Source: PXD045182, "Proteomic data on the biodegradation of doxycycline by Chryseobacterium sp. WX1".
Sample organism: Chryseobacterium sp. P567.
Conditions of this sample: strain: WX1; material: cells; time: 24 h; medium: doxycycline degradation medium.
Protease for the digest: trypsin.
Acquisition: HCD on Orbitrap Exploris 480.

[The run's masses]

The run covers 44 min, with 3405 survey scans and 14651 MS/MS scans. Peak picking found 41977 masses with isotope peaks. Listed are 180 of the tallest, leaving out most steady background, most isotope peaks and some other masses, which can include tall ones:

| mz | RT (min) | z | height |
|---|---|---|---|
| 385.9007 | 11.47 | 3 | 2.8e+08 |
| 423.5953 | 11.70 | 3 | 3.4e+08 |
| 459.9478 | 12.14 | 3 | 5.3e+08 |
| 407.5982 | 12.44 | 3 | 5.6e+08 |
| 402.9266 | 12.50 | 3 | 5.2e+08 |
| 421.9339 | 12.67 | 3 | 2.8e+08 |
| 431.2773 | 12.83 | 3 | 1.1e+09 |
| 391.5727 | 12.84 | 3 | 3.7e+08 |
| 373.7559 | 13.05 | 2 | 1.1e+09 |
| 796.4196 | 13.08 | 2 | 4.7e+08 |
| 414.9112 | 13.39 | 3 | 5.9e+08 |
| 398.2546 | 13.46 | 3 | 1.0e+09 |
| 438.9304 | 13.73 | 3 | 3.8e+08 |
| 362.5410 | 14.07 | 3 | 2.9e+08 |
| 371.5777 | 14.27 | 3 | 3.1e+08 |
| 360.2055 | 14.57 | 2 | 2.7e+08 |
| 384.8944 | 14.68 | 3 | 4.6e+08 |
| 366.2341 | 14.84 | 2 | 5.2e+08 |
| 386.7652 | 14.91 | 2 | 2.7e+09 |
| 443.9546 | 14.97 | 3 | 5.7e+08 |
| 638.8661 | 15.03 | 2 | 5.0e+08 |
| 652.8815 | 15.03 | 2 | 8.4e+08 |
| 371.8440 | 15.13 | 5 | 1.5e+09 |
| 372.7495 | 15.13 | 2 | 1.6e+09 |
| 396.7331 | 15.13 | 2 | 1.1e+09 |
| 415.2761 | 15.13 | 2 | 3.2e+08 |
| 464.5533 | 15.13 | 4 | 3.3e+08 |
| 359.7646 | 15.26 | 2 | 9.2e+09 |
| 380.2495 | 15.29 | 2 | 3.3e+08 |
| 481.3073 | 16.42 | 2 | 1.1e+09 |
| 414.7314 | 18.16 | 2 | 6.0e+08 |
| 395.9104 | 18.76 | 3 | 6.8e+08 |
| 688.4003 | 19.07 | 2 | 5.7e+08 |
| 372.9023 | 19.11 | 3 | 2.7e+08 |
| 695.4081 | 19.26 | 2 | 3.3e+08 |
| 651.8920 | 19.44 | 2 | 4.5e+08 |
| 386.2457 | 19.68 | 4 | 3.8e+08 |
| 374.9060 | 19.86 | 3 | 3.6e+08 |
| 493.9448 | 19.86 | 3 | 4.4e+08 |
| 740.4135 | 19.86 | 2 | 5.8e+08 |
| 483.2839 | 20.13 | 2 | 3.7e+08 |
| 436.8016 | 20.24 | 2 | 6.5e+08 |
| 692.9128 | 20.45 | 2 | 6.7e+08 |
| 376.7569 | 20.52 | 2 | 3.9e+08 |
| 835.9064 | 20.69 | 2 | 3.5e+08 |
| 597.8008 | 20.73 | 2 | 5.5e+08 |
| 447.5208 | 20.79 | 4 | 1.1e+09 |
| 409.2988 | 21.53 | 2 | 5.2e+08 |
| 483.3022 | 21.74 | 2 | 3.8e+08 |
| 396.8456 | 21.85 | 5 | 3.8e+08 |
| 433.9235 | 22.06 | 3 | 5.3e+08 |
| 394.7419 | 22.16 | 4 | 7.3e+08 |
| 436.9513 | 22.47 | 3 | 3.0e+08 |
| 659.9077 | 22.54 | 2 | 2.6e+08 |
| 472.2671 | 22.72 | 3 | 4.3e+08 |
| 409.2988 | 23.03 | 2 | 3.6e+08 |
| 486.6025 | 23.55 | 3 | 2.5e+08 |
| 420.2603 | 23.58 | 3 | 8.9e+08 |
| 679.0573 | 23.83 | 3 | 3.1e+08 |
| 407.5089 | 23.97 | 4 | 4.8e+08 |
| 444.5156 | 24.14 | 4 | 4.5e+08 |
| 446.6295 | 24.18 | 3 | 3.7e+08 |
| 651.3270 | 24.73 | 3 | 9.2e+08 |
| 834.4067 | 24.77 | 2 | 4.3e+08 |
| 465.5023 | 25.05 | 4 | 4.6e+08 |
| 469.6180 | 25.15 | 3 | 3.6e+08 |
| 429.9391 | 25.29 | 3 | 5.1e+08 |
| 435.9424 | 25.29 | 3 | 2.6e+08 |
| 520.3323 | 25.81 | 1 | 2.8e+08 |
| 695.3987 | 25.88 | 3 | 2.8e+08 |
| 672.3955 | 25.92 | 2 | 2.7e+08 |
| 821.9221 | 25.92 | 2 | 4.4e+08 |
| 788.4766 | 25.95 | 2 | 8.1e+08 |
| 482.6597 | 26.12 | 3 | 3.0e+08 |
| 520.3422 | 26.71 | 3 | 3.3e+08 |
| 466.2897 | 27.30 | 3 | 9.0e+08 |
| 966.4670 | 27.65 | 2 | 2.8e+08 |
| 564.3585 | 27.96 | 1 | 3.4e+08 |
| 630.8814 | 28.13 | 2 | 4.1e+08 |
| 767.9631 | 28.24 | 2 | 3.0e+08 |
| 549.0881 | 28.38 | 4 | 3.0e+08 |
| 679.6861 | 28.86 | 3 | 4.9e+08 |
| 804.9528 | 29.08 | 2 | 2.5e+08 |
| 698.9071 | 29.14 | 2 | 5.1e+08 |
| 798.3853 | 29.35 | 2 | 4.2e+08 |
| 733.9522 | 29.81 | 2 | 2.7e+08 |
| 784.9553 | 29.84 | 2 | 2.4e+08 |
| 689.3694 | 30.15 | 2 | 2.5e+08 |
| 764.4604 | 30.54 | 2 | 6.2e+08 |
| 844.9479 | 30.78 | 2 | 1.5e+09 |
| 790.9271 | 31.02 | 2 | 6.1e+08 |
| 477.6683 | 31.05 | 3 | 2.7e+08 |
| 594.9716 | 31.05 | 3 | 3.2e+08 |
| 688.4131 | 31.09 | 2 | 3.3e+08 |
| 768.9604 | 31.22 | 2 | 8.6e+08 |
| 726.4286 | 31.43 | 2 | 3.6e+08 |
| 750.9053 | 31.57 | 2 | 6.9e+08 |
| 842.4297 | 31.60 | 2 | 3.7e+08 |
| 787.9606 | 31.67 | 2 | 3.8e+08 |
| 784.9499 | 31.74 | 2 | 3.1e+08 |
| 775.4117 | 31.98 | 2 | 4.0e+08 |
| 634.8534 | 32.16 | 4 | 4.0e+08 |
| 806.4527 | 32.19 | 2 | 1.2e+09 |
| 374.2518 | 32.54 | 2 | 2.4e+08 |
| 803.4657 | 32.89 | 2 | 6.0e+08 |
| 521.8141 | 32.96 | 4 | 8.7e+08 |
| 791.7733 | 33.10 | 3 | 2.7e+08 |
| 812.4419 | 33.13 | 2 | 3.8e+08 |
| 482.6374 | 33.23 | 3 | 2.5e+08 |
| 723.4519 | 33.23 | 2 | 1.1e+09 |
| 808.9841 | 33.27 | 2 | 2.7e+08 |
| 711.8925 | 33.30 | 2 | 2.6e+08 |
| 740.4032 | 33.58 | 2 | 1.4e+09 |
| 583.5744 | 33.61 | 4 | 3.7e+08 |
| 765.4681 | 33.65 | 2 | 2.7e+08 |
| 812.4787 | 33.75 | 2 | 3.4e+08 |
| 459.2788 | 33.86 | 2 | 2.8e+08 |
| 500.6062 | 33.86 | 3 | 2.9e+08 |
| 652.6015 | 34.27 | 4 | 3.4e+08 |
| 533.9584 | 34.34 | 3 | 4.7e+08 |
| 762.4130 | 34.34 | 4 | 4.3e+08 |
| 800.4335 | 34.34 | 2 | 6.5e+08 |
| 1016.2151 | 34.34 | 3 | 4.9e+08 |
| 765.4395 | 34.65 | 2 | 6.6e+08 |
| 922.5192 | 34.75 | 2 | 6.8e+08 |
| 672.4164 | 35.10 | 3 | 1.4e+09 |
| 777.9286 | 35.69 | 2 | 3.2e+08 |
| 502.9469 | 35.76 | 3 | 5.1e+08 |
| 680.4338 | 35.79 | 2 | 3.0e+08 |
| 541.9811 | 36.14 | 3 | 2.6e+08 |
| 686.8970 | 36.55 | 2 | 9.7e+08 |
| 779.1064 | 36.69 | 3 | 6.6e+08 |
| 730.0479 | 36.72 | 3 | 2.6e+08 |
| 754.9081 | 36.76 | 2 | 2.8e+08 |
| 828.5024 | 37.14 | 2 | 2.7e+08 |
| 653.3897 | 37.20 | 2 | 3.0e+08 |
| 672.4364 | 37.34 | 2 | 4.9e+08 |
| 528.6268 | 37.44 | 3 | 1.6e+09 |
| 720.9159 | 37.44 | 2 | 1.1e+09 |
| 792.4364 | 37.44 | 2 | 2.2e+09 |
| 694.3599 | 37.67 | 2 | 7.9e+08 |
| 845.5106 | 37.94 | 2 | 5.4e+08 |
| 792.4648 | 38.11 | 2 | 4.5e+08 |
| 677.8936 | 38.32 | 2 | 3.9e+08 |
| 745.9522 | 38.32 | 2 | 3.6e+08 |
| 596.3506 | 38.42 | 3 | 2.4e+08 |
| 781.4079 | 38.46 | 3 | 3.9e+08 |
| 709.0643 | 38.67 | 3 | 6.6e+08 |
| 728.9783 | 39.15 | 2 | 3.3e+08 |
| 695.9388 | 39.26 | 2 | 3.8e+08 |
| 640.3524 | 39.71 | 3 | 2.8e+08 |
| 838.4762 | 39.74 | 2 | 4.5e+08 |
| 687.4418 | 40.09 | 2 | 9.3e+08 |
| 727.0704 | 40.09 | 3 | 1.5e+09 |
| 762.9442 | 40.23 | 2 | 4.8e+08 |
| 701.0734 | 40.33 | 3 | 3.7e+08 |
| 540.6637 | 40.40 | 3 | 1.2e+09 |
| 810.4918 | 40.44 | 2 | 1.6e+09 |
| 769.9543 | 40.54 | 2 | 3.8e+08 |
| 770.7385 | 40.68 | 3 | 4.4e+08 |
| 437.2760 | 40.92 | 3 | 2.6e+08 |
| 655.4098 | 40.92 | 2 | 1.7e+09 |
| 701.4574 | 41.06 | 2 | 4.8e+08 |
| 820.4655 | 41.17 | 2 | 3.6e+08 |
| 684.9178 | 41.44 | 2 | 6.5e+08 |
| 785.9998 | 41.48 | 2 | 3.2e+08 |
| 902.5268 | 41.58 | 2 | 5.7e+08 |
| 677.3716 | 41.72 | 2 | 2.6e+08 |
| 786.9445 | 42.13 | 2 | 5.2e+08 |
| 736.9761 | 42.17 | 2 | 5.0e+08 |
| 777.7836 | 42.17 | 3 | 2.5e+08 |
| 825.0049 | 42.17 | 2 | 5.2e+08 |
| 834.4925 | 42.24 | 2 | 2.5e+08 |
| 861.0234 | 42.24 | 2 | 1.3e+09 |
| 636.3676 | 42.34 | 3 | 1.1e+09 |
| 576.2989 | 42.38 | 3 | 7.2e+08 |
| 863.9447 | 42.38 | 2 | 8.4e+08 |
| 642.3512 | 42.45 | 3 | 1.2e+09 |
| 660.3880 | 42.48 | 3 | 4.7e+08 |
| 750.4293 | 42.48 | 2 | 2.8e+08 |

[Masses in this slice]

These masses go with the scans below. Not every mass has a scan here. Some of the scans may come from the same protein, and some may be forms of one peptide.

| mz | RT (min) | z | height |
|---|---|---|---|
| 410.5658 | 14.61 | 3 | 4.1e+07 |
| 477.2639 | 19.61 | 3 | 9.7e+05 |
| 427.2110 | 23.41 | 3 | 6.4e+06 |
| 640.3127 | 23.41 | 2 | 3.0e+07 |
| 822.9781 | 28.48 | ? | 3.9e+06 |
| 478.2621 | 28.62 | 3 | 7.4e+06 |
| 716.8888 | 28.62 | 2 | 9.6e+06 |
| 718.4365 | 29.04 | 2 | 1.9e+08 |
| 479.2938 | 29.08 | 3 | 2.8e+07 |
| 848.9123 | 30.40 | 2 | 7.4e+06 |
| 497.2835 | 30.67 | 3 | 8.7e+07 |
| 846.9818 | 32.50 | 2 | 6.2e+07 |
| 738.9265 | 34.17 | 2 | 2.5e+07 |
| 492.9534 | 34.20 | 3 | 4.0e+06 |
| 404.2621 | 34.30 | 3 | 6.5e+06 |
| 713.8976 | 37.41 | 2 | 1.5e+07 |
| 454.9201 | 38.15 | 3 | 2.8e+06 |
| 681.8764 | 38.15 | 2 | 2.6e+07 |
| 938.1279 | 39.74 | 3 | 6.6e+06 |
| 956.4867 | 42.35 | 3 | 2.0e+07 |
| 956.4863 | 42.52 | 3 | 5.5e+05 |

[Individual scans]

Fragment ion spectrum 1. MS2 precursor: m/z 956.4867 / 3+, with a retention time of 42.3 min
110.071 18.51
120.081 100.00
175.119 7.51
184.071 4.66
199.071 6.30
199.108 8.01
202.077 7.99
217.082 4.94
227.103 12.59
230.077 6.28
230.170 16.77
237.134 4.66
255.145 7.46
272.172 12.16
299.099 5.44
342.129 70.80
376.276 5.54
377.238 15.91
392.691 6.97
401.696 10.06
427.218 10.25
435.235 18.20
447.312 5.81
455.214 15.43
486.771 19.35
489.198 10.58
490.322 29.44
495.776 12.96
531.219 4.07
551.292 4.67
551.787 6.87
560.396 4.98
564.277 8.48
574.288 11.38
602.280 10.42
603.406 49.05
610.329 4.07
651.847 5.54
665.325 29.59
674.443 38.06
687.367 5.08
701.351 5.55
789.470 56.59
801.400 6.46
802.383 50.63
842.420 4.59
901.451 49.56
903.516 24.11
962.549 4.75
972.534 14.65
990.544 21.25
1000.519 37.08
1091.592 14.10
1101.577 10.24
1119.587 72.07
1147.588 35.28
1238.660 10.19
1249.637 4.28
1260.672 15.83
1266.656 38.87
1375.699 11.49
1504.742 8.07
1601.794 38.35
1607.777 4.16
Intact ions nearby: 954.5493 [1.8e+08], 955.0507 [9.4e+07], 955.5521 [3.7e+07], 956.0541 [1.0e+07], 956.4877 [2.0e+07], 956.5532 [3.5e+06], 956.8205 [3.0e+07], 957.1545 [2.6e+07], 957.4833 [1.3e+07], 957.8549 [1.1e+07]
Annotation: 175.119 (y1 +R), 272.172 (y2 +P), 435.235 (y3 +Y), 564.277 (y4 +E), 665.325 (y5 +T), 802.383 (y6 +H), 401.696 (y6++), 901.451 (y7 +V), 1000.519 (y8 +V), 1147.588 (y9 +F), 1260.672 (y10 +L), 1375.699 (y11 +D), 1504.742 (y12 +E), 1601.794 (y13 +P), 801.400 (y13++), 377.238 (b1 +(tmt)-F), 490.322 (b2 +L), 603.406 (b3 +L), 674.443 (b4 +A), 789.470 (b5 +D), 903.516 (b6 +N), 990.544 (b7 +S), 1119.587 (b8 +E), 1266.656 (b9 +F), 1607.777 (b12 +PED), 255.145 (y2-NH3), 392.691 (y6-H2O++), 972.534 (b7-H2O), 1101.577 (b8-H2O), 1249.637 (b9-NH3), 962.549 (a7), 1091.592 (a8), 1238.660 (a9), 199.071 (SE-H2O internal), 199.108 (PE-CO internal), 217.082 (SE internal), 227.103 (PE internal), 230.077 (DN internal), 237.134 (VH internal), 342.129 (PED internal), 455.214 (PEDL internal), 489.198 (FPED internal), 531.219 (HTEY internal), 602.280 (PEDLF internal), 701.351 (PEDLFV internal), 110.071 (Imm-H), 120.081 (Imm-F), 230.170 (tag ion)
Interpretation: (tmt)-FLLADNSEFPEDLFVVHTEYPR
Match probability: 0.99
Lower-ranked matches: nothing close
Protein: Uncharacterized protein (AOB46_01325, A0A0N0IXZ2, Chryseobacterium indologenes)

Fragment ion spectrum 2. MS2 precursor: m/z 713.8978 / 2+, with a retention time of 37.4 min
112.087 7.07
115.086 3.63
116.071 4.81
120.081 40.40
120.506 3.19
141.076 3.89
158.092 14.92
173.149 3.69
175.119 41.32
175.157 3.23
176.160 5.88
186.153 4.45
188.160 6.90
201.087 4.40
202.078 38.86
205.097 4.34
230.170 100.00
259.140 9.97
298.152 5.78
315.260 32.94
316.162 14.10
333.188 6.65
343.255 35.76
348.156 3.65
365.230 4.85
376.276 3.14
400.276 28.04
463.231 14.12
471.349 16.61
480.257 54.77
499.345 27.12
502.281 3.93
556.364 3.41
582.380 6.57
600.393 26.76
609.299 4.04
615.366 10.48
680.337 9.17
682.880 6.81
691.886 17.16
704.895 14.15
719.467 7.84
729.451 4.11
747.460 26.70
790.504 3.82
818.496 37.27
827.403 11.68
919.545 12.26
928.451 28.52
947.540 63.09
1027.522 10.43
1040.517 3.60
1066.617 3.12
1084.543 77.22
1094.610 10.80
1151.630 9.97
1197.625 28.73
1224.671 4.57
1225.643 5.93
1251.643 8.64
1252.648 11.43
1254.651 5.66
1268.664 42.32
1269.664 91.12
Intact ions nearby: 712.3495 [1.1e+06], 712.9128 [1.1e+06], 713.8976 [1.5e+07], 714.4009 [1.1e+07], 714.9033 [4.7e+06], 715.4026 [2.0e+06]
Annotation: 175.119 (y1 +R), 333.188 (y3 +GT), 480.257 (y4 +F), 609.299 (y5 +E), 680.337 (y6 +A), 827.403 (y7 +F), 928.451 (y8 +T), 1027.522 (y9 +V), 1084.543 (y10 +G), 343.255 (b1 +(tmt)-L), 400.276 (b2 +G), 499.345 (b3 +V), 600.393 (b4 +T), 747.460 (b5 +F), 818.496 (b6 +A), 947.540 (b7 +E), 1094.610 (b8 +F), 1151.630 (b9 +G), 158.092 (y1-NH3), 259.140 (y2-NH3), 316.162 (y3-NH3), 463.231 (y4-NH3), 582.380 (b4-H2O), 729.451 (b5-H2O), 315.260 (a1), 471.349 (a3), 719.467 (a5), 790.504 (a6), 919.545 (a7), 1066.617 (a8), 704.895 (prec-H2O++), 201.087 (AE internal), 205.097 (FG internal), 348.156 (FAE internal), 112.087 (Imm-R-NH3), 120.081 (Imm-F), 230.170 (tag ion)
Interpretation: (tmt)-LGVTFAEFGTR
Match probability: 0.99
Lower-ranked matches: nothing close
Protein: Nicotinate phosphoribosyltransferase (pncB, A0A411DNK0, Chryseobacterium indologenes)

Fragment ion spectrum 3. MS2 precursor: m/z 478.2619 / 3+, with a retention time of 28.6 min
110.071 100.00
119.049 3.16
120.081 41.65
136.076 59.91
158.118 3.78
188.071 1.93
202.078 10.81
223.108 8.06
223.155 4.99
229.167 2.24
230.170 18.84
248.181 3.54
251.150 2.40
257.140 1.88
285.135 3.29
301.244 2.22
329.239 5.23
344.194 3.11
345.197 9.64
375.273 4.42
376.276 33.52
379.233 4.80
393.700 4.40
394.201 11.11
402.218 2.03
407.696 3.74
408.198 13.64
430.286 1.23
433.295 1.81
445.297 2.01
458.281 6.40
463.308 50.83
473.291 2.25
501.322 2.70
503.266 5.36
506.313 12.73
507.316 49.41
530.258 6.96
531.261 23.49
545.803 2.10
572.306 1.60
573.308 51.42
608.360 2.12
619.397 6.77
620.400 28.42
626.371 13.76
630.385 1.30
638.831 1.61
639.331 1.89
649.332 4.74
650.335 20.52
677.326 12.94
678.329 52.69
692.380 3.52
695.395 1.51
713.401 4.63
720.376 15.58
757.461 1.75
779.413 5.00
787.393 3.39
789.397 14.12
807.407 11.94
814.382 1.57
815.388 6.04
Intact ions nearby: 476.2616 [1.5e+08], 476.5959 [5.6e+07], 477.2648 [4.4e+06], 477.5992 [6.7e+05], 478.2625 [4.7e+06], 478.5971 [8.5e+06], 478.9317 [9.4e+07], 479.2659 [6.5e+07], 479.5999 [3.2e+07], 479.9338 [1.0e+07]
Annotation: 376.276 (y1 +K(tmt)), 463.308 (y2 +S), 626.371 (y3 +Y), 713.401 (y4 +S), 329.239 (b1 +(tmt)-V), 458.281 (b2 +E), 573.308 (b3 +D), 720.376 (b4 +F), 807.407 (b5 +S), 445.297 (y2-H2O), 223.155 (y2-H2O++), 608.360 (y3-H2O), 695.395 (y4-H2O), 789.397 (b5-H2O), 301.244 (a1), 430.286 (a2), 692.380 (a4), 779.413 (a5), 120.081 (Imm-F), 136.076 (Imm-Y), 230.170 (tag ion)
Interpretation: (tmt)-VEDFSYSK(tmt)
Match probability: 0.99
Lower-ranked matches: nothing close
Protein: YokE-like PH domain-containing protein (EU348_15935, A0A411DQD7, Chryseobacterium indologenes)

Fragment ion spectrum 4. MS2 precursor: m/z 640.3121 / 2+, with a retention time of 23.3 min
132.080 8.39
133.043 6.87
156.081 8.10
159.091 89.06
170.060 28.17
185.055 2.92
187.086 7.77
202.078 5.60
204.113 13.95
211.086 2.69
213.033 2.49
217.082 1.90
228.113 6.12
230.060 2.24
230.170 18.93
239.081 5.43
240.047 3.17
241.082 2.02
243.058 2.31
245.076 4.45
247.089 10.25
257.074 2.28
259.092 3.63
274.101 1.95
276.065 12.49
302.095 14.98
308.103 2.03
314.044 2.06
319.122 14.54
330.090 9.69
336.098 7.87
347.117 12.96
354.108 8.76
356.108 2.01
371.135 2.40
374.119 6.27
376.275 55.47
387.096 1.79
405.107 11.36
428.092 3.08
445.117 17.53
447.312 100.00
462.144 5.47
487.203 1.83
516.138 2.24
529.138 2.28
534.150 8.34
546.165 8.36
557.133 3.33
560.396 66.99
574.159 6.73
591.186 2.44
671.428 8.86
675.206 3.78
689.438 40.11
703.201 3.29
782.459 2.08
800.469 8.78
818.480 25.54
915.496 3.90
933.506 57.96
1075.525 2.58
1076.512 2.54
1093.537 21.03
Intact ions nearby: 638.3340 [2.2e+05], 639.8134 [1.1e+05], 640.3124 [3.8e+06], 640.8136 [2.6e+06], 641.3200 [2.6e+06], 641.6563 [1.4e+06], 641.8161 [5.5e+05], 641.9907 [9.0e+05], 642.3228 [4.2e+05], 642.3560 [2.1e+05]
Annotation: 376.275 (y1 +K(tmt)), 447.312 (y2 +A), 560.396 (y3 +L), 689.438 (y4 +E), 818.480 (y5 +E), 933.506 (y6 +D), 1093.537 (y7 +C(cam)), 347.117 (b2 +WC(cam)), 462.144 (b3 +D), 591.186 (b4 +E), 671.428 (y4-H2O), 800.469 (y5-H2O), 915.496 (y6-H2O), 1075.525 (y7-H2O), 1076.512 (y7-NH3), 319.122 (a2), 217.082 (DE-CO internal), 241.082 (EE-H2O internal), 245.076 (DE internal), 259.092 (EE internal), 276.065 (C(cam)D internal), 356.108 (DEE-H2O internal), 374.119 (DEE internal), 387.096 (C(cam)DE-H2O internal), 405.107 (C(cam)DE internal), 487.203 (DEEL internal), 534.150 (C(cam)DEE internal), 133.043 (Imm-C(cam)), 159.091 (Imm-W), 230.170 (tag ion)
Interpretation: WC(cam)DEELAK(tmt)
Match probability: 0.99
Lower-ranked matches: nothing close
Protein: Uncharacterized protein (AOB46_01325, A0A0N0IXZ2, Chryseobacterium indologenes)

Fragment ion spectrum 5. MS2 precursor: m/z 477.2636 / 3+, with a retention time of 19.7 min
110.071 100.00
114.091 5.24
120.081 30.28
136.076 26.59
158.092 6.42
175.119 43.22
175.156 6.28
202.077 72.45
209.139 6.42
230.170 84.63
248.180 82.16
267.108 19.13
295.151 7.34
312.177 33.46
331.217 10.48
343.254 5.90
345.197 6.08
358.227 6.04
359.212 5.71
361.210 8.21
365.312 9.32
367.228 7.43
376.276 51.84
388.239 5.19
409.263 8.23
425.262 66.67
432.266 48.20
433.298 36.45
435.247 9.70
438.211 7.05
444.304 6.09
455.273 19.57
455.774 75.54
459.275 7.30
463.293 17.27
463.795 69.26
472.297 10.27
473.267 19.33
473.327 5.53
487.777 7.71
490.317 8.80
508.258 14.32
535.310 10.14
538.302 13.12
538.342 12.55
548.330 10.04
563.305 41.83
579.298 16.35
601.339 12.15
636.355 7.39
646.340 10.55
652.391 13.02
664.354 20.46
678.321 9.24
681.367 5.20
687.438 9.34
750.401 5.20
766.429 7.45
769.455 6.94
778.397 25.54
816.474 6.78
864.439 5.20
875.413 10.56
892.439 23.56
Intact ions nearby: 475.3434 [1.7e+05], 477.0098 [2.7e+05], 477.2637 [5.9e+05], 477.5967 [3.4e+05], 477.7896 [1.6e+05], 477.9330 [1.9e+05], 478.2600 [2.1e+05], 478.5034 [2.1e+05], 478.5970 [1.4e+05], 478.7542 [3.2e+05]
Annotation: 175.119 (y1 +R), 312.177 (y2 +H), 425.262 (y3 +I), 538.342 (y4 +I), 652.391 (y5 +N), 766.429 (y6 +N), 331.217 (b1 +(tmt)-T), 432.266 (b2 +T), 563.305 (b3 +M), 664.354 (b4 +T), 778.397 (b5 +N), 892.439 (b6 +N), 158.092 (y1-NH3), 295.151 (y2-NH3), 646.340 (b4-H2O), 875.413 (b6-NH3), 535.310 (a3), 636.355 (a4), 750.401 (a5), 864.439 (a6), 110.071 (Imm-H), 230.170 (tag ion)
Interpretation: (tmt)-TTMTNNIIHR
Match probability: 0.99
Lower-ranked matches: nothing close
Protein: Hotdog fold thioesterase (EU348_03820, A0A411DJ00, Chryseobacterium indologenes)

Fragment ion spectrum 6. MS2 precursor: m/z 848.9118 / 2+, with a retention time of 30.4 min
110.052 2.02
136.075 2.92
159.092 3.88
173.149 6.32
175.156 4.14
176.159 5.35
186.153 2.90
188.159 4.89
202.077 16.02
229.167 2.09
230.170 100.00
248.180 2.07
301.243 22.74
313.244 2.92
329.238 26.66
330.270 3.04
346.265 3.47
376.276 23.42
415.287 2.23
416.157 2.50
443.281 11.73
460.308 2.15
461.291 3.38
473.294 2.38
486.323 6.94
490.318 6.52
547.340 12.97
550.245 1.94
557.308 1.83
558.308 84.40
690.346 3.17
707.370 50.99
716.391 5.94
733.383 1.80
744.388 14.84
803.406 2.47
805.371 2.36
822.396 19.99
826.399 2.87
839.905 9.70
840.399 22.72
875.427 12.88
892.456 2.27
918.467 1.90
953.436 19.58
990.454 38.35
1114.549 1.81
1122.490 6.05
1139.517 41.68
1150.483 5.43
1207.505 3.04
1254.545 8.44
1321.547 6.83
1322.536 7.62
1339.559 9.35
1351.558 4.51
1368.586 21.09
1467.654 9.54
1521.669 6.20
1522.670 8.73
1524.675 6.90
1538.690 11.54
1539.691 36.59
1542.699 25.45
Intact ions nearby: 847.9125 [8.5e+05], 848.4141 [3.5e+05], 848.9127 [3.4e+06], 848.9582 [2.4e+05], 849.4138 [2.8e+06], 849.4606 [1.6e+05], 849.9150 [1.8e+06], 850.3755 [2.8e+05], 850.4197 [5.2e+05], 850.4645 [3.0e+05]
Annotation: 376.276 (y1 +K(tmt)), 490.318 (y2 +N), 547.340 (y3 +G), 707.370 (y4 +C(cam)), 822.396 (y5 +D), 953.436 (y6 +M), 1139.517 (y7 +W), 1254.545 (y8 +D), 1368.586 (y9 +N), 329.238 (b1 +(tmt)-V), 443.281 (b2 +N), 558.308 (b3 +D), 744.388 (b4 +W), 875.427 (b5 +M), 990.454 (b6 +D), 1150.483 (b7 +C(cam)), 1207.505 (b8 +G), 1321.547 (b9 +N), 473.294 (y2-NH3), 690.346 (y4-NH3), 805.371 (y5-NH3), 1122.490 (y7-NH3), 1351.558 (y9-NH3), 301.243 (a1), 415.287 (a2), 716.391 (a4), 839.905 (prec-H2O++), 840.399 (prec-NH3++), 416.157 (NDW internal), 159.092 (Imm-W), 230.170 (tag ion)
Interpretation: (tmt)-VNDWMDC(cam)GNK(tmt)
Match probability: 0.99
Lower-ranked matches: nothing close
Protein: Nucleotidyltransferase (EU348_19880, A0A411DSG1, Chryseobacterium indologenes)

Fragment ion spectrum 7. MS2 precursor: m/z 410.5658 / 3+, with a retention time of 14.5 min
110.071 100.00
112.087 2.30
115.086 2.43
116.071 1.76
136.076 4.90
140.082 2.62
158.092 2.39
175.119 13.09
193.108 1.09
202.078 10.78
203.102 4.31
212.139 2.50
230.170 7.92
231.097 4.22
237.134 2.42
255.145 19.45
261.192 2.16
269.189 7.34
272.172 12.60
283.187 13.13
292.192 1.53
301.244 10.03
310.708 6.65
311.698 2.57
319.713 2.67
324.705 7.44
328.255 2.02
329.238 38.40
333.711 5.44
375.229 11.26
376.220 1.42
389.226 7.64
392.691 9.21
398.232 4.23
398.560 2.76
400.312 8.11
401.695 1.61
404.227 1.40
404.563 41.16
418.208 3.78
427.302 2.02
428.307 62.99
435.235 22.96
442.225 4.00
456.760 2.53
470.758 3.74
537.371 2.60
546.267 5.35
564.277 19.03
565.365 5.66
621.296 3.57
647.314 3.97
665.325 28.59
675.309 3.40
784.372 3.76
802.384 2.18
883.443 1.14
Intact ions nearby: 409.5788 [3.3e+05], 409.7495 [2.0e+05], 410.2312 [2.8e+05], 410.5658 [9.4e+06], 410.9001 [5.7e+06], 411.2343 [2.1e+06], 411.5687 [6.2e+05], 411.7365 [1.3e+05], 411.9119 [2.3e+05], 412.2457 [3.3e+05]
Against scan 1, this peptide measures about 1637.76 Da lighter. Recurring here: scan 1's y1, y2, y3, y4, y5, y6 and y6++.
Annotation: 175.119 (y1 +R), 272.172 (y2 +P), 435.235 (y3 +Y), 564.277 (y4 +E), 665.325 (y5 +T), 802.384 (y6 +H), 401.695 (y6++), 329.238 (b1 +(tmt)-V), 428.307 (b2 +V), 565.365 (b3 +H), 283.187 (b3++), 333.711 (b4++ +T), 398.232 (b5++ +E), 158.092 (y1-NH3), 255.145 (y2-NH3), 418.208 (y3-NH3), 546.267 (y4-H2O), 647.314 (y5-H2O), 784.372 (y6-H2O), 392.691 (y6-H2O++), 883.443 (y7-H2O), 442.225 (y7-H2O++), 324.705 (b4-H2O++), 389.226 (b5-H2O++), 470.758 (b6-H2O++), 301.244 (a1), 400.312 (a2), 537.371 (a3), 404.563 (prec-H2O+++), 203.102 (TE-CO internal), 231.097 (TE internal), 237.134 (VH internal), 110.071 (Imm-H), 112.087 (Imm-R-NH3), 136.076 (Imm-Y), 230.170 (tag ion)
Interpretation: (tmt)-VVHTEYPR
Match probability: 0.99
Lower-ranked matches: nothing close
Protein: Uncharacterized protein (AOB46_01325, A0A0N0IXZ2, Chryseobacterium indologenes)

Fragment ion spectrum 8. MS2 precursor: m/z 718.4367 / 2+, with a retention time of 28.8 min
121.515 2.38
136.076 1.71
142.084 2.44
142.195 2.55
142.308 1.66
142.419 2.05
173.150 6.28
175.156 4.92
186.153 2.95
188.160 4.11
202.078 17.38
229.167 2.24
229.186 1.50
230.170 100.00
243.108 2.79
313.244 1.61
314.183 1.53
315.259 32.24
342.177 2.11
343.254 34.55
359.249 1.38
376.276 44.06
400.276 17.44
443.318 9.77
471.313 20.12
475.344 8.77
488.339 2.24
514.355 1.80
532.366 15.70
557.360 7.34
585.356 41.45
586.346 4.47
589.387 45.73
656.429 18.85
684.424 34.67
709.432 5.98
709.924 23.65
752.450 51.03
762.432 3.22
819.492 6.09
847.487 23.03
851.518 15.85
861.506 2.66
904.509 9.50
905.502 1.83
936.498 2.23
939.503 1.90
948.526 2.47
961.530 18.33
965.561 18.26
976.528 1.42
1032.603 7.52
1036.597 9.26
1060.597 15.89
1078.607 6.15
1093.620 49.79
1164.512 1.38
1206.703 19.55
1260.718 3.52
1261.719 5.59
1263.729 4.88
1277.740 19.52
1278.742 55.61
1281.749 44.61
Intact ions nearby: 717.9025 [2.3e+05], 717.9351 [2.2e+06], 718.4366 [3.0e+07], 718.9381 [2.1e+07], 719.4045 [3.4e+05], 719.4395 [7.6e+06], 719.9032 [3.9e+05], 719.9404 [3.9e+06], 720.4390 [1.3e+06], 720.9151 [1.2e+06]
Annotation: 376.276 (y1 +K(tmt)), 475.344 (y2 +V), 532.366 (y3 +G), 589.387 (y4 +G), 752.450 (y5 +Y), 851.518 (y6 +V), 965.561 (y7 +N), 1036.597 (y8 +A), 1093.620 (y9 +G), 343.254 (b1 +(tmt)-I), 400.276 (b2 +G), 471.313 (b3 +A), 585.356 (b4 +N), 684.424 (b5 +V), 847.487 (b6 +Y), 904.509 (b7 +G), 961.530 (b8 +G), 1060.597 (b9 +V), 359.249 (y1-NH3), 514.355 (y3-H2O), 948.526 (y7-NH3), 315.259 (a1), 443.318 (a3), 557.360 (a4), 656.429 (a5), 819.492 (a6), 1032.603 (a9), 709.432 (prec-H2O++), 709.924 (prec-NH3++), 243.108 (GAN internal), 342.177 (GANV internal), 136.076 (Imm-Y), 230.170 (tag ion)
Interpretation: (tmt)-IGANVYGGVK(tmt)
Match probability: 0.99
Lower-ranked matches: nothing close
Protein: PorT family protein (EU348_13540, A0A411DPB4, Chryseobacterium indologenes)

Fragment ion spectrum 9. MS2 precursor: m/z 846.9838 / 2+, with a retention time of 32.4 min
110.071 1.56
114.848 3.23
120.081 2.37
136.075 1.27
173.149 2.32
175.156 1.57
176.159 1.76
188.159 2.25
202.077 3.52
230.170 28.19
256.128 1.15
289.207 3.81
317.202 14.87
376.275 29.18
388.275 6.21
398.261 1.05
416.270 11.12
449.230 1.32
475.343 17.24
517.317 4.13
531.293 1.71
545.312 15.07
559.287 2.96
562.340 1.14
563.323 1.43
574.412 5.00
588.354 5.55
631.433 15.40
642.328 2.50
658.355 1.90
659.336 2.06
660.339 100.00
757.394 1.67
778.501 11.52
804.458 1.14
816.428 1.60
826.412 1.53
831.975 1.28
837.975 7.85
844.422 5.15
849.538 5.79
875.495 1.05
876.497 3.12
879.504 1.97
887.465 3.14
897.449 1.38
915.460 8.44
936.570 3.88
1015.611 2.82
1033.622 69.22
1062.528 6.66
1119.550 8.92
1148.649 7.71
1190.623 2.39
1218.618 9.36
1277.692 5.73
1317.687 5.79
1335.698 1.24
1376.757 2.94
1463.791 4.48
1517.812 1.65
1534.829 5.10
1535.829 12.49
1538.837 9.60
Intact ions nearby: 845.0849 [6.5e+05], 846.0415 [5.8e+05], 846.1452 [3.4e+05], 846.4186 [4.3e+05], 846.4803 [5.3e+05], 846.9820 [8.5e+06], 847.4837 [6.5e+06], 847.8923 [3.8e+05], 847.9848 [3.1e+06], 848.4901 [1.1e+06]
Annotation: 376.275 (y1 +K(tmt)), 475.343 (y2 +V), 574.412 (y3 +V), 631.433 (y4 +G), 778.501 (y5 +F), 849.538 (y6 +A), 936.570 (y7 +S), 1033.622 (y8 +P), 517.317 (y8++), 1148.649 (y9 +D), 1277.692 (y10 +E), 1376.757 (y11 +V), 317.202 (b1 +(tmt)-S), 416.270 (b2 +V), 545.312 (b3 +E), 660.339 (b4 +D), 757.394 (b5 +P), 844.422 (b6 +S), 915.460 (b7 +A), 1062.528 (b8 +F), 1119.550 (b9 +G), 1218.618 (b10 +V), 1317.687 (b11 +V), 1015.611 (y8-H2O), 398.261 (b2-H2O), 642.328 (b4-H2O), 826.412 (b6-H2O), 897.449 (b7-H2O), 289.207 (a1), 388.275 (a2), 816.428 (a6), 887.465 (a7), 1190.623 (a10), 837.975 (prec-H2O++), 256.128 (PSA internal), 559.287 (PSAFGV internal), 120.081 (Imm-F), 230.170 (tag ion)
Interpretation: (tmt)-SVEDPSAFGVVK(tmt)
Match probability: 0.99
Lower-ranked matches: nothing close
Protein: Nucleotidyltransferase (EU348_19880, A0A411DSG1, Chryseobacterium indologenes)

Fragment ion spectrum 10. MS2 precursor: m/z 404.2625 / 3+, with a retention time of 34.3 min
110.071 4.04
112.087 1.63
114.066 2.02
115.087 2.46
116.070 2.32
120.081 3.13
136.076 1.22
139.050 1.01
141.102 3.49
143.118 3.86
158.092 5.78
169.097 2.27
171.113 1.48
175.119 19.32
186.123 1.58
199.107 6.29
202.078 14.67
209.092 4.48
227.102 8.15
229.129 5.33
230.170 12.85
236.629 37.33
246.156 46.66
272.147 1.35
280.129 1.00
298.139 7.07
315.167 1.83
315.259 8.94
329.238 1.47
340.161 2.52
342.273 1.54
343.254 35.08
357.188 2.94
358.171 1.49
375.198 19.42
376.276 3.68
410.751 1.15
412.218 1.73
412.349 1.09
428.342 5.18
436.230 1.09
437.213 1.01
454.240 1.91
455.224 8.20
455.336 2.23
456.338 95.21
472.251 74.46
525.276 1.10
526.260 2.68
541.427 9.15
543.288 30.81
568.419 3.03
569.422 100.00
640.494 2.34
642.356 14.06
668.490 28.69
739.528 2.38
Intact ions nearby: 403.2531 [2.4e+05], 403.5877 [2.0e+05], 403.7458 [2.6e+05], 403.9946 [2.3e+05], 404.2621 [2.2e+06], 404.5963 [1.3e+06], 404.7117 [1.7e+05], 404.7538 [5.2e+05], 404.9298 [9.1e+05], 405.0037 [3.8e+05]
Annotation: 175.119 (y1 +R), 246.156 (y2 +A), 375.198 (y3 +E), 472.251 (y4 +P), 236.629 (y4++), 543.288 (y5 +A), 272.147 (y5++), 642.356 (y6 +V), 343.254 (b1 +(tmt)-I), 456.338 (b2 +L), 569.422 (b3 +I), 668.490 (b4 +V), 739.528 (b5 +A), 158.092 (y1-NH3), 229.129 (y2-NH3), 357.188 (y3-H2O), 358.171 (y3-NH3), 454.240 (y4-H2O), 455.224 (y4-NH3), 525.276 (y5-H2O), 526.260 (y5-NH3), 315.259 (a1), 428.342 (a2), 541.427 (a3), 640.494 (a4), 141.102 (AP-CO internal), 143.118 (VA-CO internal), 169.097 (AP internal), 171.113 (VA internal), 199.107 (PE-CO internal), 209.092 (PE-H2O internal), 227.102 (PE internal), 280.129 (APE-H2O internal), 298.139 (APE internal), 112.087 (Imm-R-NH3), 230.170 (tag ion)
Interpretation: (tmt)-ILIVAPEAR
Match probability: 0.99
Lower-ranked matches: nothing close
Protein: Phosphoheptose isomerase (EU348_17795, A0A411DRE5, Chryseobacterium indologenes)

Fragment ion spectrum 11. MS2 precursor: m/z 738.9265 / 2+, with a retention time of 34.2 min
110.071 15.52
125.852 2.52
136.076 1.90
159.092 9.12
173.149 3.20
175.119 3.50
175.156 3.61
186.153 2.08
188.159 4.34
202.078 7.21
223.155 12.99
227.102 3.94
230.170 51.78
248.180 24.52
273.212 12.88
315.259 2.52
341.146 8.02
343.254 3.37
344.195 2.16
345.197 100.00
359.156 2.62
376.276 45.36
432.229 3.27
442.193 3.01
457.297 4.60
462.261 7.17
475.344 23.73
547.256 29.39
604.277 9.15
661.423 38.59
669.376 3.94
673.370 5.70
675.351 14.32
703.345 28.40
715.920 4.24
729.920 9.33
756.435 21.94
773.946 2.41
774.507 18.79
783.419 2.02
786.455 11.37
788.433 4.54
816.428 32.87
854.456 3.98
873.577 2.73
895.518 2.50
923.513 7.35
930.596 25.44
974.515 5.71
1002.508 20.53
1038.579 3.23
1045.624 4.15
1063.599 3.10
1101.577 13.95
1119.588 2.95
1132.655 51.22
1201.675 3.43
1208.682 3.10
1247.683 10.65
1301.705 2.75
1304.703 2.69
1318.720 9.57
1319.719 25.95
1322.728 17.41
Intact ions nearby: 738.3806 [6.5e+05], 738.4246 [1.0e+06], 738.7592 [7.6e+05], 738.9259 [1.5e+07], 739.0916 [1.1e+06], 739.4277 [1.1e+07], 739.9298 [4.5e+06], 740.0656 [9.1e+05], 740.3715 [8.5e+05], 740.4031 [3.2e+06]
Annotation: 376.276 (y1 +K(tmt)), 475.344 (y2 +V), 661.423 (y3 +W), 774.507 (y4 +I), 873.577 (y5 +V), 930.596 (y6 +G), 1045.624 (y7 +D), 1132.655 (y8 +S), 345.197 (b1 +(tmt)-N(deam)), 432.229 (b2 +S), 547.256 (b3 +D), 604.277 (b4 +G), 703.345 (b5 +V), 816.428 (b6 +I), 1002.508 (b7 +W), 1101.577 (b8 +V), 675.351 (a5), 788.433 (a6), 974.515 (a7), 729.920 (prec-H2O++), 359.156 (SDGV internal), 159.092 (Imm-W), 230.170 (tag ion)
Interpretation: (tmt)-N(deam)SDGVIWVK(tmt)
Match probability: 0.99
Lower-ranked matches: nothing close
Protein: Nucleotidyltransferase (EU348_19880, A0A411DSG1, Chryseobacterium indologenes)

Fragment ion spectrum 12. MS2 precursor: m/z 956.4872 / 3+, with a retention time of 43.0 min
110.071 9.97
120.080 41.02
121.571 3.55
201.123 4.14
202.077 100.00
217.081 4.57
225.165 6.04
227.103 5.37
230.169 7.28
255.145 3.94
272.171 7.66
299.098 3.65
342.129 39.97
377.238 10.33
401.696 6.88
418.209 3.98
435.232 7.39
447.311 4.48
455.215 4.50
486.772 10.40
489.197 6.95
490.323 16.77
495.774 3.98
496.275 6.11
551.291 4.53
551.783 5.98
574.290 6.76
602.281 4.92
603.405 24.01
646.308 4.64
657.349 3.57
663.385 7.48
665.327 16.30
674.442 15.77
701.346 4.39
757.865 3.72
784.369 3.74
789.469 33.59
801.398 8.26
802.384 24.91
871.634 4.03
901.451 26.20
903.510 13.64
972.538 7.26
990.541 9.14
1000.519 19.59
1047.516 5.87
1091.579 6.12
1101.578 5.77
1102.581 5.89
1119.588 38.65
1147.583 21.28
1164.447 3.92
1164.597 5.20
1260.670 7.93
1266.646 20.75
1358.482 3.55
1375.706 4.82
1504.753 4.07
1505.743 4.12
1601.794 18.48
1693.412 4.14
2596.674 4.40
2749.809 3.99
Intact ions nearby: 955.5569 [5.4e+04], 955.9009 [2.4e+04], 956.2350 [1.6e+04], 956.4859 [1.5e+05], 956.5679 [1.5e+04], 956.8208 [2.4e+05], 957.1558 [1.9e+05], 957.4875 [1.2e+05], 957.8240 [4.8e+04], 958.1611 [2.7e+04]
Same precursor as scan 1. The peaks in common include scan 1's y7, y8, y9, y10, y11, y12, y13 and y13++.
Annotation: 272.171 (y2 +PR), 435.232 (y3 +Y), 665.327 (y5 +TE), 802.384 (y6 +H), 401.696 (y6++), 901.451 (y7 +V), 1000.519 (y8 +V), 1147.583 (y9 +F), 574.290 (y9++), 1260.670 (y10 +L), 1375.706 (y11 +D), 1504.753 (y12 +E), 1601.794 (y13 +P), 801.398 (y13++), 377.238 (b1 +(tmt)-F), 490.323 (b2 +L), 603.405 (b3 +L), 674.442 (b4 +A), 789.469 (b5 +D), 903.510 (b6 +N), 990.541 (b7 +S), 1119.588 (b8 +E), 1266.646 (b9 +F), 255.145 (y2-NH3), 418.209 (y3-NH3), 784.369 (y6-H2O), 972.538 (b7-H2O), 1101.578 (b8-H2O), 217.081 (SE internal), 227.103 (PE internal), 342.129 (PED internal), 455.215 (PEDL internal), 489.197 (FPED internal), 602.281 (PEDLF internal), 701.346 (PEDLFV internal), 110.071 (Imm-H), 120.080 (Imm-F), 230.169 (tag ion), 1102.581 (b8-H2O isotope)
Interpretation: (tmt)-FLLADNSEFPEDLFVVHTEYPR
Match probability: 0.99
Lower-ranked matches: nothing close
Protein: Uncharacterized protein (AOB46_01325, A0A0N0IXZ2, Chryseobacterium indologenes)

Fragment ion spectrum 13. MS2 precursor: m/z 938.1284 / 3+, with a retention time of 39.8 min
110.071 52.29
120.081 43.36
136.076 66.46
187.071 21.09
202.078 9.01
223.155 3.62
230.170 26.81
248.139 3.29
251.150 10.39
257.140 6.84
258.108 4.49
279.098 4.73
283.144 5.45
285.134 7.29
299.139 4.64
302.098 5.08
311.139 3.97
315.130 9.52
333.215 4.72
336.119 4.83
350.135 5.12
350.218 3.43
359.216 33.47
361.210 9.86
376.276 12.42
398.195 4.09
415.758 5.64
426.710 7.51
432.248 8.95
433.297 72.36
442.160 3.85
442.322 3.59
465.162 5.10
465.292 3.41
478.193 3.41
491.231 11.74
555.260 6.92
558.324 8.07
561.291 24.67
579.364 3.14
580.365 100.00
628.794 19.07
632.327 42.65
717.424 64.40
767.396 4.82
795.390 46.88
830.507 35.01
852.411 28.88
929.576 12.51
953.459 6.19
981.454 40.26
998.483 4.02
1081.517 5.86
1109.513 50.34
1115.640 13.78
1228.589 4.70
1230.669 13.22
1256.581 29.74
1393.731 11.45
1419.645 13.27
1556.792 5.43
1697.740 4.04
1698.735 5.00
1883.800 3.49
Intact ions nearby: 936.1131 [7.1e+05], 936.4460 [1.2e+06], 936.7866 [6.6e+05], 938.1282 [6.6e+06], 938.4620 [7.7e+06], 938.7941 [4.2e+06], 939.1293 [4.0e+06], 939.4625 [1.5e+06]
Annotation: 376.276 (y1 +K(tmt)), 433.297 (y2 +G), 580.365 (y3 +F), 717.424 (y4 +H), 359.216 (y4++), 830.507 (y5 +L), 415.758 (y5++), 929.576 (y6 +V), 465.292 (y6++), 1115.640 (y8 +GE), 558.324 (y8++), 1230.669 (y9 +D), 1393.731 (y10 +Y), 1556.792 (y11 +Y), 361.210 (b1 +(tmt)-M), 432.248 (b2 +A), 561.291 (b3 +E), 632.327 (b4 +A), 795.390 (b5 +Y), 852.411 (b6 +G), 981.454 (b7 +E), 1109.513 (b8 +Q), 1256.581 (b9 +F), 1419.645 (b10 +Y), 1697.740 (b12 +YD), 1883.800 (b14 +GE), 333.215 (a1), 767.396 (a5), 953.459 (a7), 1081.517 (a8), 1228.589 (a9), 187.071 (GE internal), 223.155 (LH-CO internal), 251.150 (LH internal), 257.140 (HF-CO internal), 258.108 (EQ internal), 279.098 (YD internal), 283.144 (FY-CO internal), 285.134 (HF internal), 302.098 (DGE internal), 311.139 (FY internal), 315.130 (GEQ internal), 336.119 (YDG internal), 350.135 (YGE internal), 350.218 (VLH internal), 442.160 (YYD internal), 465.162 (YDGE internal), 478.193 (YGEQ internal), 110.071 (Imm-H), 120.081 (Imm-F), 136.076 (Imm-Y), 230.170 (tag ion), 1698.735 (b12 isotope)
Interpretation: (tmt)-MAEAYGEQFYYDGEVLHFGK(tmt)
Match probability: 0.99
Lower-ranked matches: nothing close
Protein: Vgr family protein (EU348_04380, A0A411DJ85, Chryseobacterium indologenes)

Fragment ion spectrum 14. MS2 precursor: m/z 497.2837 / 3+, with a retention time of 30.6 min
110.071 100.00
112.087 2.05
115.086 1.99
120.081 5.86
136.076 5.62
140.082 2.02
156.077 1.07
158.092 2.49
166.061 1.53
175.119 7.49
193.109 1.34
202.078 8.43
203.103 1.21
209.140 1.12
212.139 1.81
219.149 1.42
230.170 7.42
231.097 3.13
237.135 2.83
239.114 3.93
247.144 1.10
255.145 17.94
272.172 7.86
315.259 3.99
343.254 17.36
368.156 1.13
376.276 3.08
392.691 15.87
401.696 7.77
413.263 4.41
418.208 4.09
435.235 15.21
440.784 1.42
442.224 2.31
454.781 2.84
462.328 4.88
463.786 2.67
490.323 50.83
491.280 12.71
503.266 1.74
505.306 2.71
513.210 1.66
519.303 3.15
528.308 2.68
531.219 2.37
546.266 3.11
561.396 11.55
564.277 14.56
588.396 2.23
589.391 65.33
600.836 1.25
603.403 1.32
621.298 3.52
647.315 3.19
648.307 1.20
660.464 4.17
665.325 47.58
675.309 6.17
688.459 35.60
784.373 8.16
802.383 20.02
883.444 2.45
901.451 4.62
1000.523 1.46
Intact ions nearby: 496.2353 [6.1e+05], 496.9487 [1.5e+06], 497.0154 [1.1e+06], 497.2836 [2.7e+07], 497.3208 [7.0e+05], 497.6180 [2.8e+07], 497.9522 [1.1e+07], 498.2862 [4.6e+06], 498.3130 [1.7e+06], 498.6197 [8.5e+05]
Compared with scan 7, this peptide measures about 260.15 Da heavier. Recurring here: scan 7's y1, y2, y3, y4, y5, y6 and y6++. Shifted by that mass, divided by the ion's charge: scan 7's b1 to 589.391 (b3 here), b2 to 688.459 (b4 here), b3++ to 413.263 (b5++ here), b4++ to 463.786 (b6++ here), b5++ to 528.308 (b7++ here).
Annotation: 175.119 (y1 +R), 272.172 (y2 +P), 435.235 (y3 +Y), 564.277 (y4 +E), 665.325 (y5 +T), 802.383 (y6 +H), 401.696 (y6++), 901.451 (y7 +V), 1000.523 (y8 +V), 343.254 (b1 +(tmt)-L), 490.323 (b2 +F), 589.391 (b3 +V), 688.459 (b4 +V), 413.263 (b5++ +H), 463.786 (b6++ +T), 528.308 (b7++ +E), 158.092 (y1-NH3), 255.145 (y2-NH3), 418.208 (y3-NH3), 546.266 (y4-H2O), 647.315 (y5-H2O), 784.373 (y6-H2O), 392.691 (y6-H2O++), 883.444 (y7-H2O), 442.224 (y7-H2O++), 454.781 (b6-H2O++), 519.303 (b7-H2O++), 600.836 (b8-H2O++), 315.259 (a1), 462.328 (a2), 561.396 (a3), 660.464 (a4), 491.280 (prec-H2O+++), 203.103 (TE-CO internal), 209.140 (VH-CO internal), 219.149 (FV-CO internal), 231.097 (TE internal), 237.135 (VH internal), 239.114 (HT internal), 247.144 (FV internal), 368.156 (HTE internal), 531.219 (HTEY internal), 110.071 (Imm-H), 112.087 (Imm-R-NH3), 120.081 (Imm-F), 136.076 (Imm-Y), 230.170 (tag ion)
Interpretation: (tmt)-LFVVHTEYPR
Match probability: 0.99
Lower-ranked matches: nothing close
Protein: Uncharacterized protein (AOB46_01325, A0A0N0IXZ2, Chryseobacterium indologenes)

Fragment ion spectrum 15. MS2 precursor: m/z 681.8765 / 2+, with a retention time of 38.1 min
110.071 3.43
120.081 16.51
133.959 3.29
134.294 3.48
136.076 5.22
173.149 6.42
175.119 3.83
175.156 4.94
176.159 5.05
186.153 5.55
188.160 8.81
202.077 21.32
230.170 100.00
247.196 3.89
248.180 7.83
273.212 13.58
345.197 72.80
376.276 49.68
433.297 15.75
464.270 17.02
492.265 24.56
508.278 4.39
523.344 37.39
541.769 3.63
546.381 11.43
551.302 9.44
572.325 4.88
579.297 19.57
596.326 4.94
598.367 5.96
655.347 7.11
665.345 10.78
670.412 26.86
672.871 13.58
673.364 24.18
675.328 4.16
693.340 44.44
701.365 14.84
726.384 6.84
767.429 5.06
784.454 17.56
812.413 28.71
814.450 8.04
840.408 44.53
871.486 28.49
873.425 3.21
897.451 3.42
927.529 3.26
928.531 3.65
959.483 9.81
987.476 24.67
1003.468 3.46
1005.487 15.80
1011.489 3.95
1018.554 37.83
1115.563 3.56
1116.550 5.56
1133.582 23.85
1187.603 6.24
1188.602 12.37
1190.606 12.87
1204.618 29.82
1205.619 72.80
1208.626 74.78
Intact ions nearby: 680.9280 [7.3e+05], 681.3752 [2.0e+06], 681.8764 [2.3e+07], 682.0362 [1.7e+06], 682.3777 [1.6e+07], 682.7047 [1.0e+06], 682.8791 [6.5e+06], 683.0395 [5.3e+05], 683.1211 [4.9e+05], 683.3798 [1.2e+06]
Annotation: 376.276 (y1 +K(tmt)), 523.344 (y2 +F), 670.412 (y3 +F), 784.454 (y4 +N), 871.486 (y5 +S), 1018.554 (y6 +F), 345.197 (b1 +(tmt)-D), 492.265 (b2 +F), 579.297 (b3 +S), 693.340 (b4 +N), 840.408 (b5 +F), 987.476 (b6 +F), 767.429 (y4-NH3), 675.328 (b4-H2O), 464.270 (a2), 551.302 (a3), 665.345 (a4), 812.413 (a5), 959.483 (a6), 672.871 (prec-H2O++), 673.364 (prec-NH3++), 120.081 (Imm-F), 230.170 (tag ion)
Interpretation: (tmt)-DFSNFFK(tmt)
Match probability: 0.99
Lower-ranked matches: nothing close
Protein: PorT family protein (EU348_13540, A0A411DPB4, Chryseobacterium indologenes)
Probably co-isolated: (tmt)-MFFANGNATTDVIGK(tmt) (3+, m/z 682.03): 433.297 (y2), 508.278 (b2), 546.381 (y3), 655.347 (b3), 726.384 (b4), 897.451 (b6), 1011.489 (b7)

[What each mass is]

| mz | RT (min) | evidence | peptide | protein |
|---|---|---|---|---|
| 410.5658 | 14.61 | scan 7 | (tmt)-VVHTEYPR | Uncharacterized protein (A0A0N0IXZ2) |
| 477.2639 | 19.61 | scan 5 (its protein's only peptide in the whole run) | (tmt)-TTMTNNIIHR | Hotdog fold thioesterase (A0A411DJ00) (rests on one peptide) |
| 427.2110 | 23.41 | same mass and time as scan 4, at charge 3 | WC(cam)DEELAK(tmt) | Uncharacterized protein (A0A0N0IXZ2) |
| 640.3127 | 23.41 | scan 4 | WC(cam)DEELAK(tmt) | Uncharacterized protein (A0A0N0IXZ2) |
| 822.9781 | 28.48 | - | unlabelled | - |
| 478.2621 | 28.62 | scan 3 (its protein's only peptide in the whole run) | (tmt)-VEDFSYSK(tmt) | YokE-like PH domain-containing protein (A0A411DQD7) (rests on one peptide) |
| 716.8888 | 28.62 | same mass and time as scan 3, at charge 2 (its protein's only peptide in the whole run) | (tmt)-VEDFSYSK(tmt) | YokE-like PH domain-containing protein (A0A411DQD7) (rests on one peptide) |
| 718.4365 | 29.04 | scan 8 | (tmt)-IGANVYGGVK(tmt) | PorT family protein (A0A411DPB4) |
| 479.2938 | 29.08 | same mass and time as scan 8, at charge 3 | (tmt)-IGANVYGGVK(tmt) | PorT family protein (A0A411DPB4) |
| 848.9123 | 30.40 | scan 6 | (tmt)-VNDWMDC(cam)GNK(tmt) | Nucleotidyltransferase (A0A411DSG1) |
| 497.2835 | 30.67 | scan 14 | (tmt)-LFVVHTEYPR | Uncharacterized protein (A0A0N0IXZ2) |
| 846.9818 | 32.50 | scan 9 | (tmt)-SVEDPSAFGVVK(tmt) | Nucleotidyltransferase (A0A411DSG1) |
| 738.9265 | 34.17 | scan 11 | (tmt)-N(deam)SDGVIWVK(tmt) | Nucleotidyltransferase (A0A411DSG1) |
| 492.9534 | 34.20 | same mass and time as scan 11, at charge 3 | (tmt)-N(deam)SDGVIWVK(tmt) | Nucleotidyltransferase (A0A411DSG1) |
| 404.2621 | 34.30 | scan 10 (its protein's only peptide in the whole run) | (tmt)-ILIVAPEAR | Phosphoheptose isomerase (A0A411DRE5) (rests on one peptide) |
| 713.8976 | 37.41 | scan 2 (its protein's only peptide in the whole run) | (tmt)-LGVTFAEFGTR | pncB (rests on one peptide) |
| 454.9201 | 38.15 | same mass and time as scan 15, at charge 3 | (tmt)-DFSNFFK(tmt) | PorT family protein (A0A411DPB4) |
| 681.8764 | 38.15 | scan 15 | (tmt)-DFSNFFK(tmt) | PorT family protein (A0A411DPB4) |
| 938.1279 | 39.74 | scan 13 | (tmt)-MAEAYGEQFYYDGEVLHFGK(tmt) | Vgr family protein (A0A411DJ85) |
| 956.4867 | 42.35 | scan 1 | (tmt)-FLLADNSEFPEDLFVVHTEYPR | Uncharacterized protein (A0A0N0IXZ2) |
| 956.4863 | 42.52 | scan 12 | (tmt)-FLLADNSEFPEDLFVVHTEYPR | Uncharacterized protein (A0A0N0IXZ2) |

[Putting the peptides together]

- Scans 1, 4, 7, 12 and 14: 4 peptides of Uncharacterized protein (AOB46_01325, A0A0N0IXZ2, Chryseobacterium indologenes). These scans cover residues 6-27 and 65-72 of its 79 residues.
- Scans 6, 9 and 11: 3 peptides of Nucleotidyltransferase (EU348_19880, A0A411DSG1, Chryseobacterium indologenes). These scans cover residues 122-142 and 216-225 of its 338 residues.
- Scans 8 and 15: 2 peptides of PorT family protein (EU348_13540, A0A411DPB4, Chryseobacterium indologenes). These scans cover residues 267-276 and 321-327 of its 346 residues.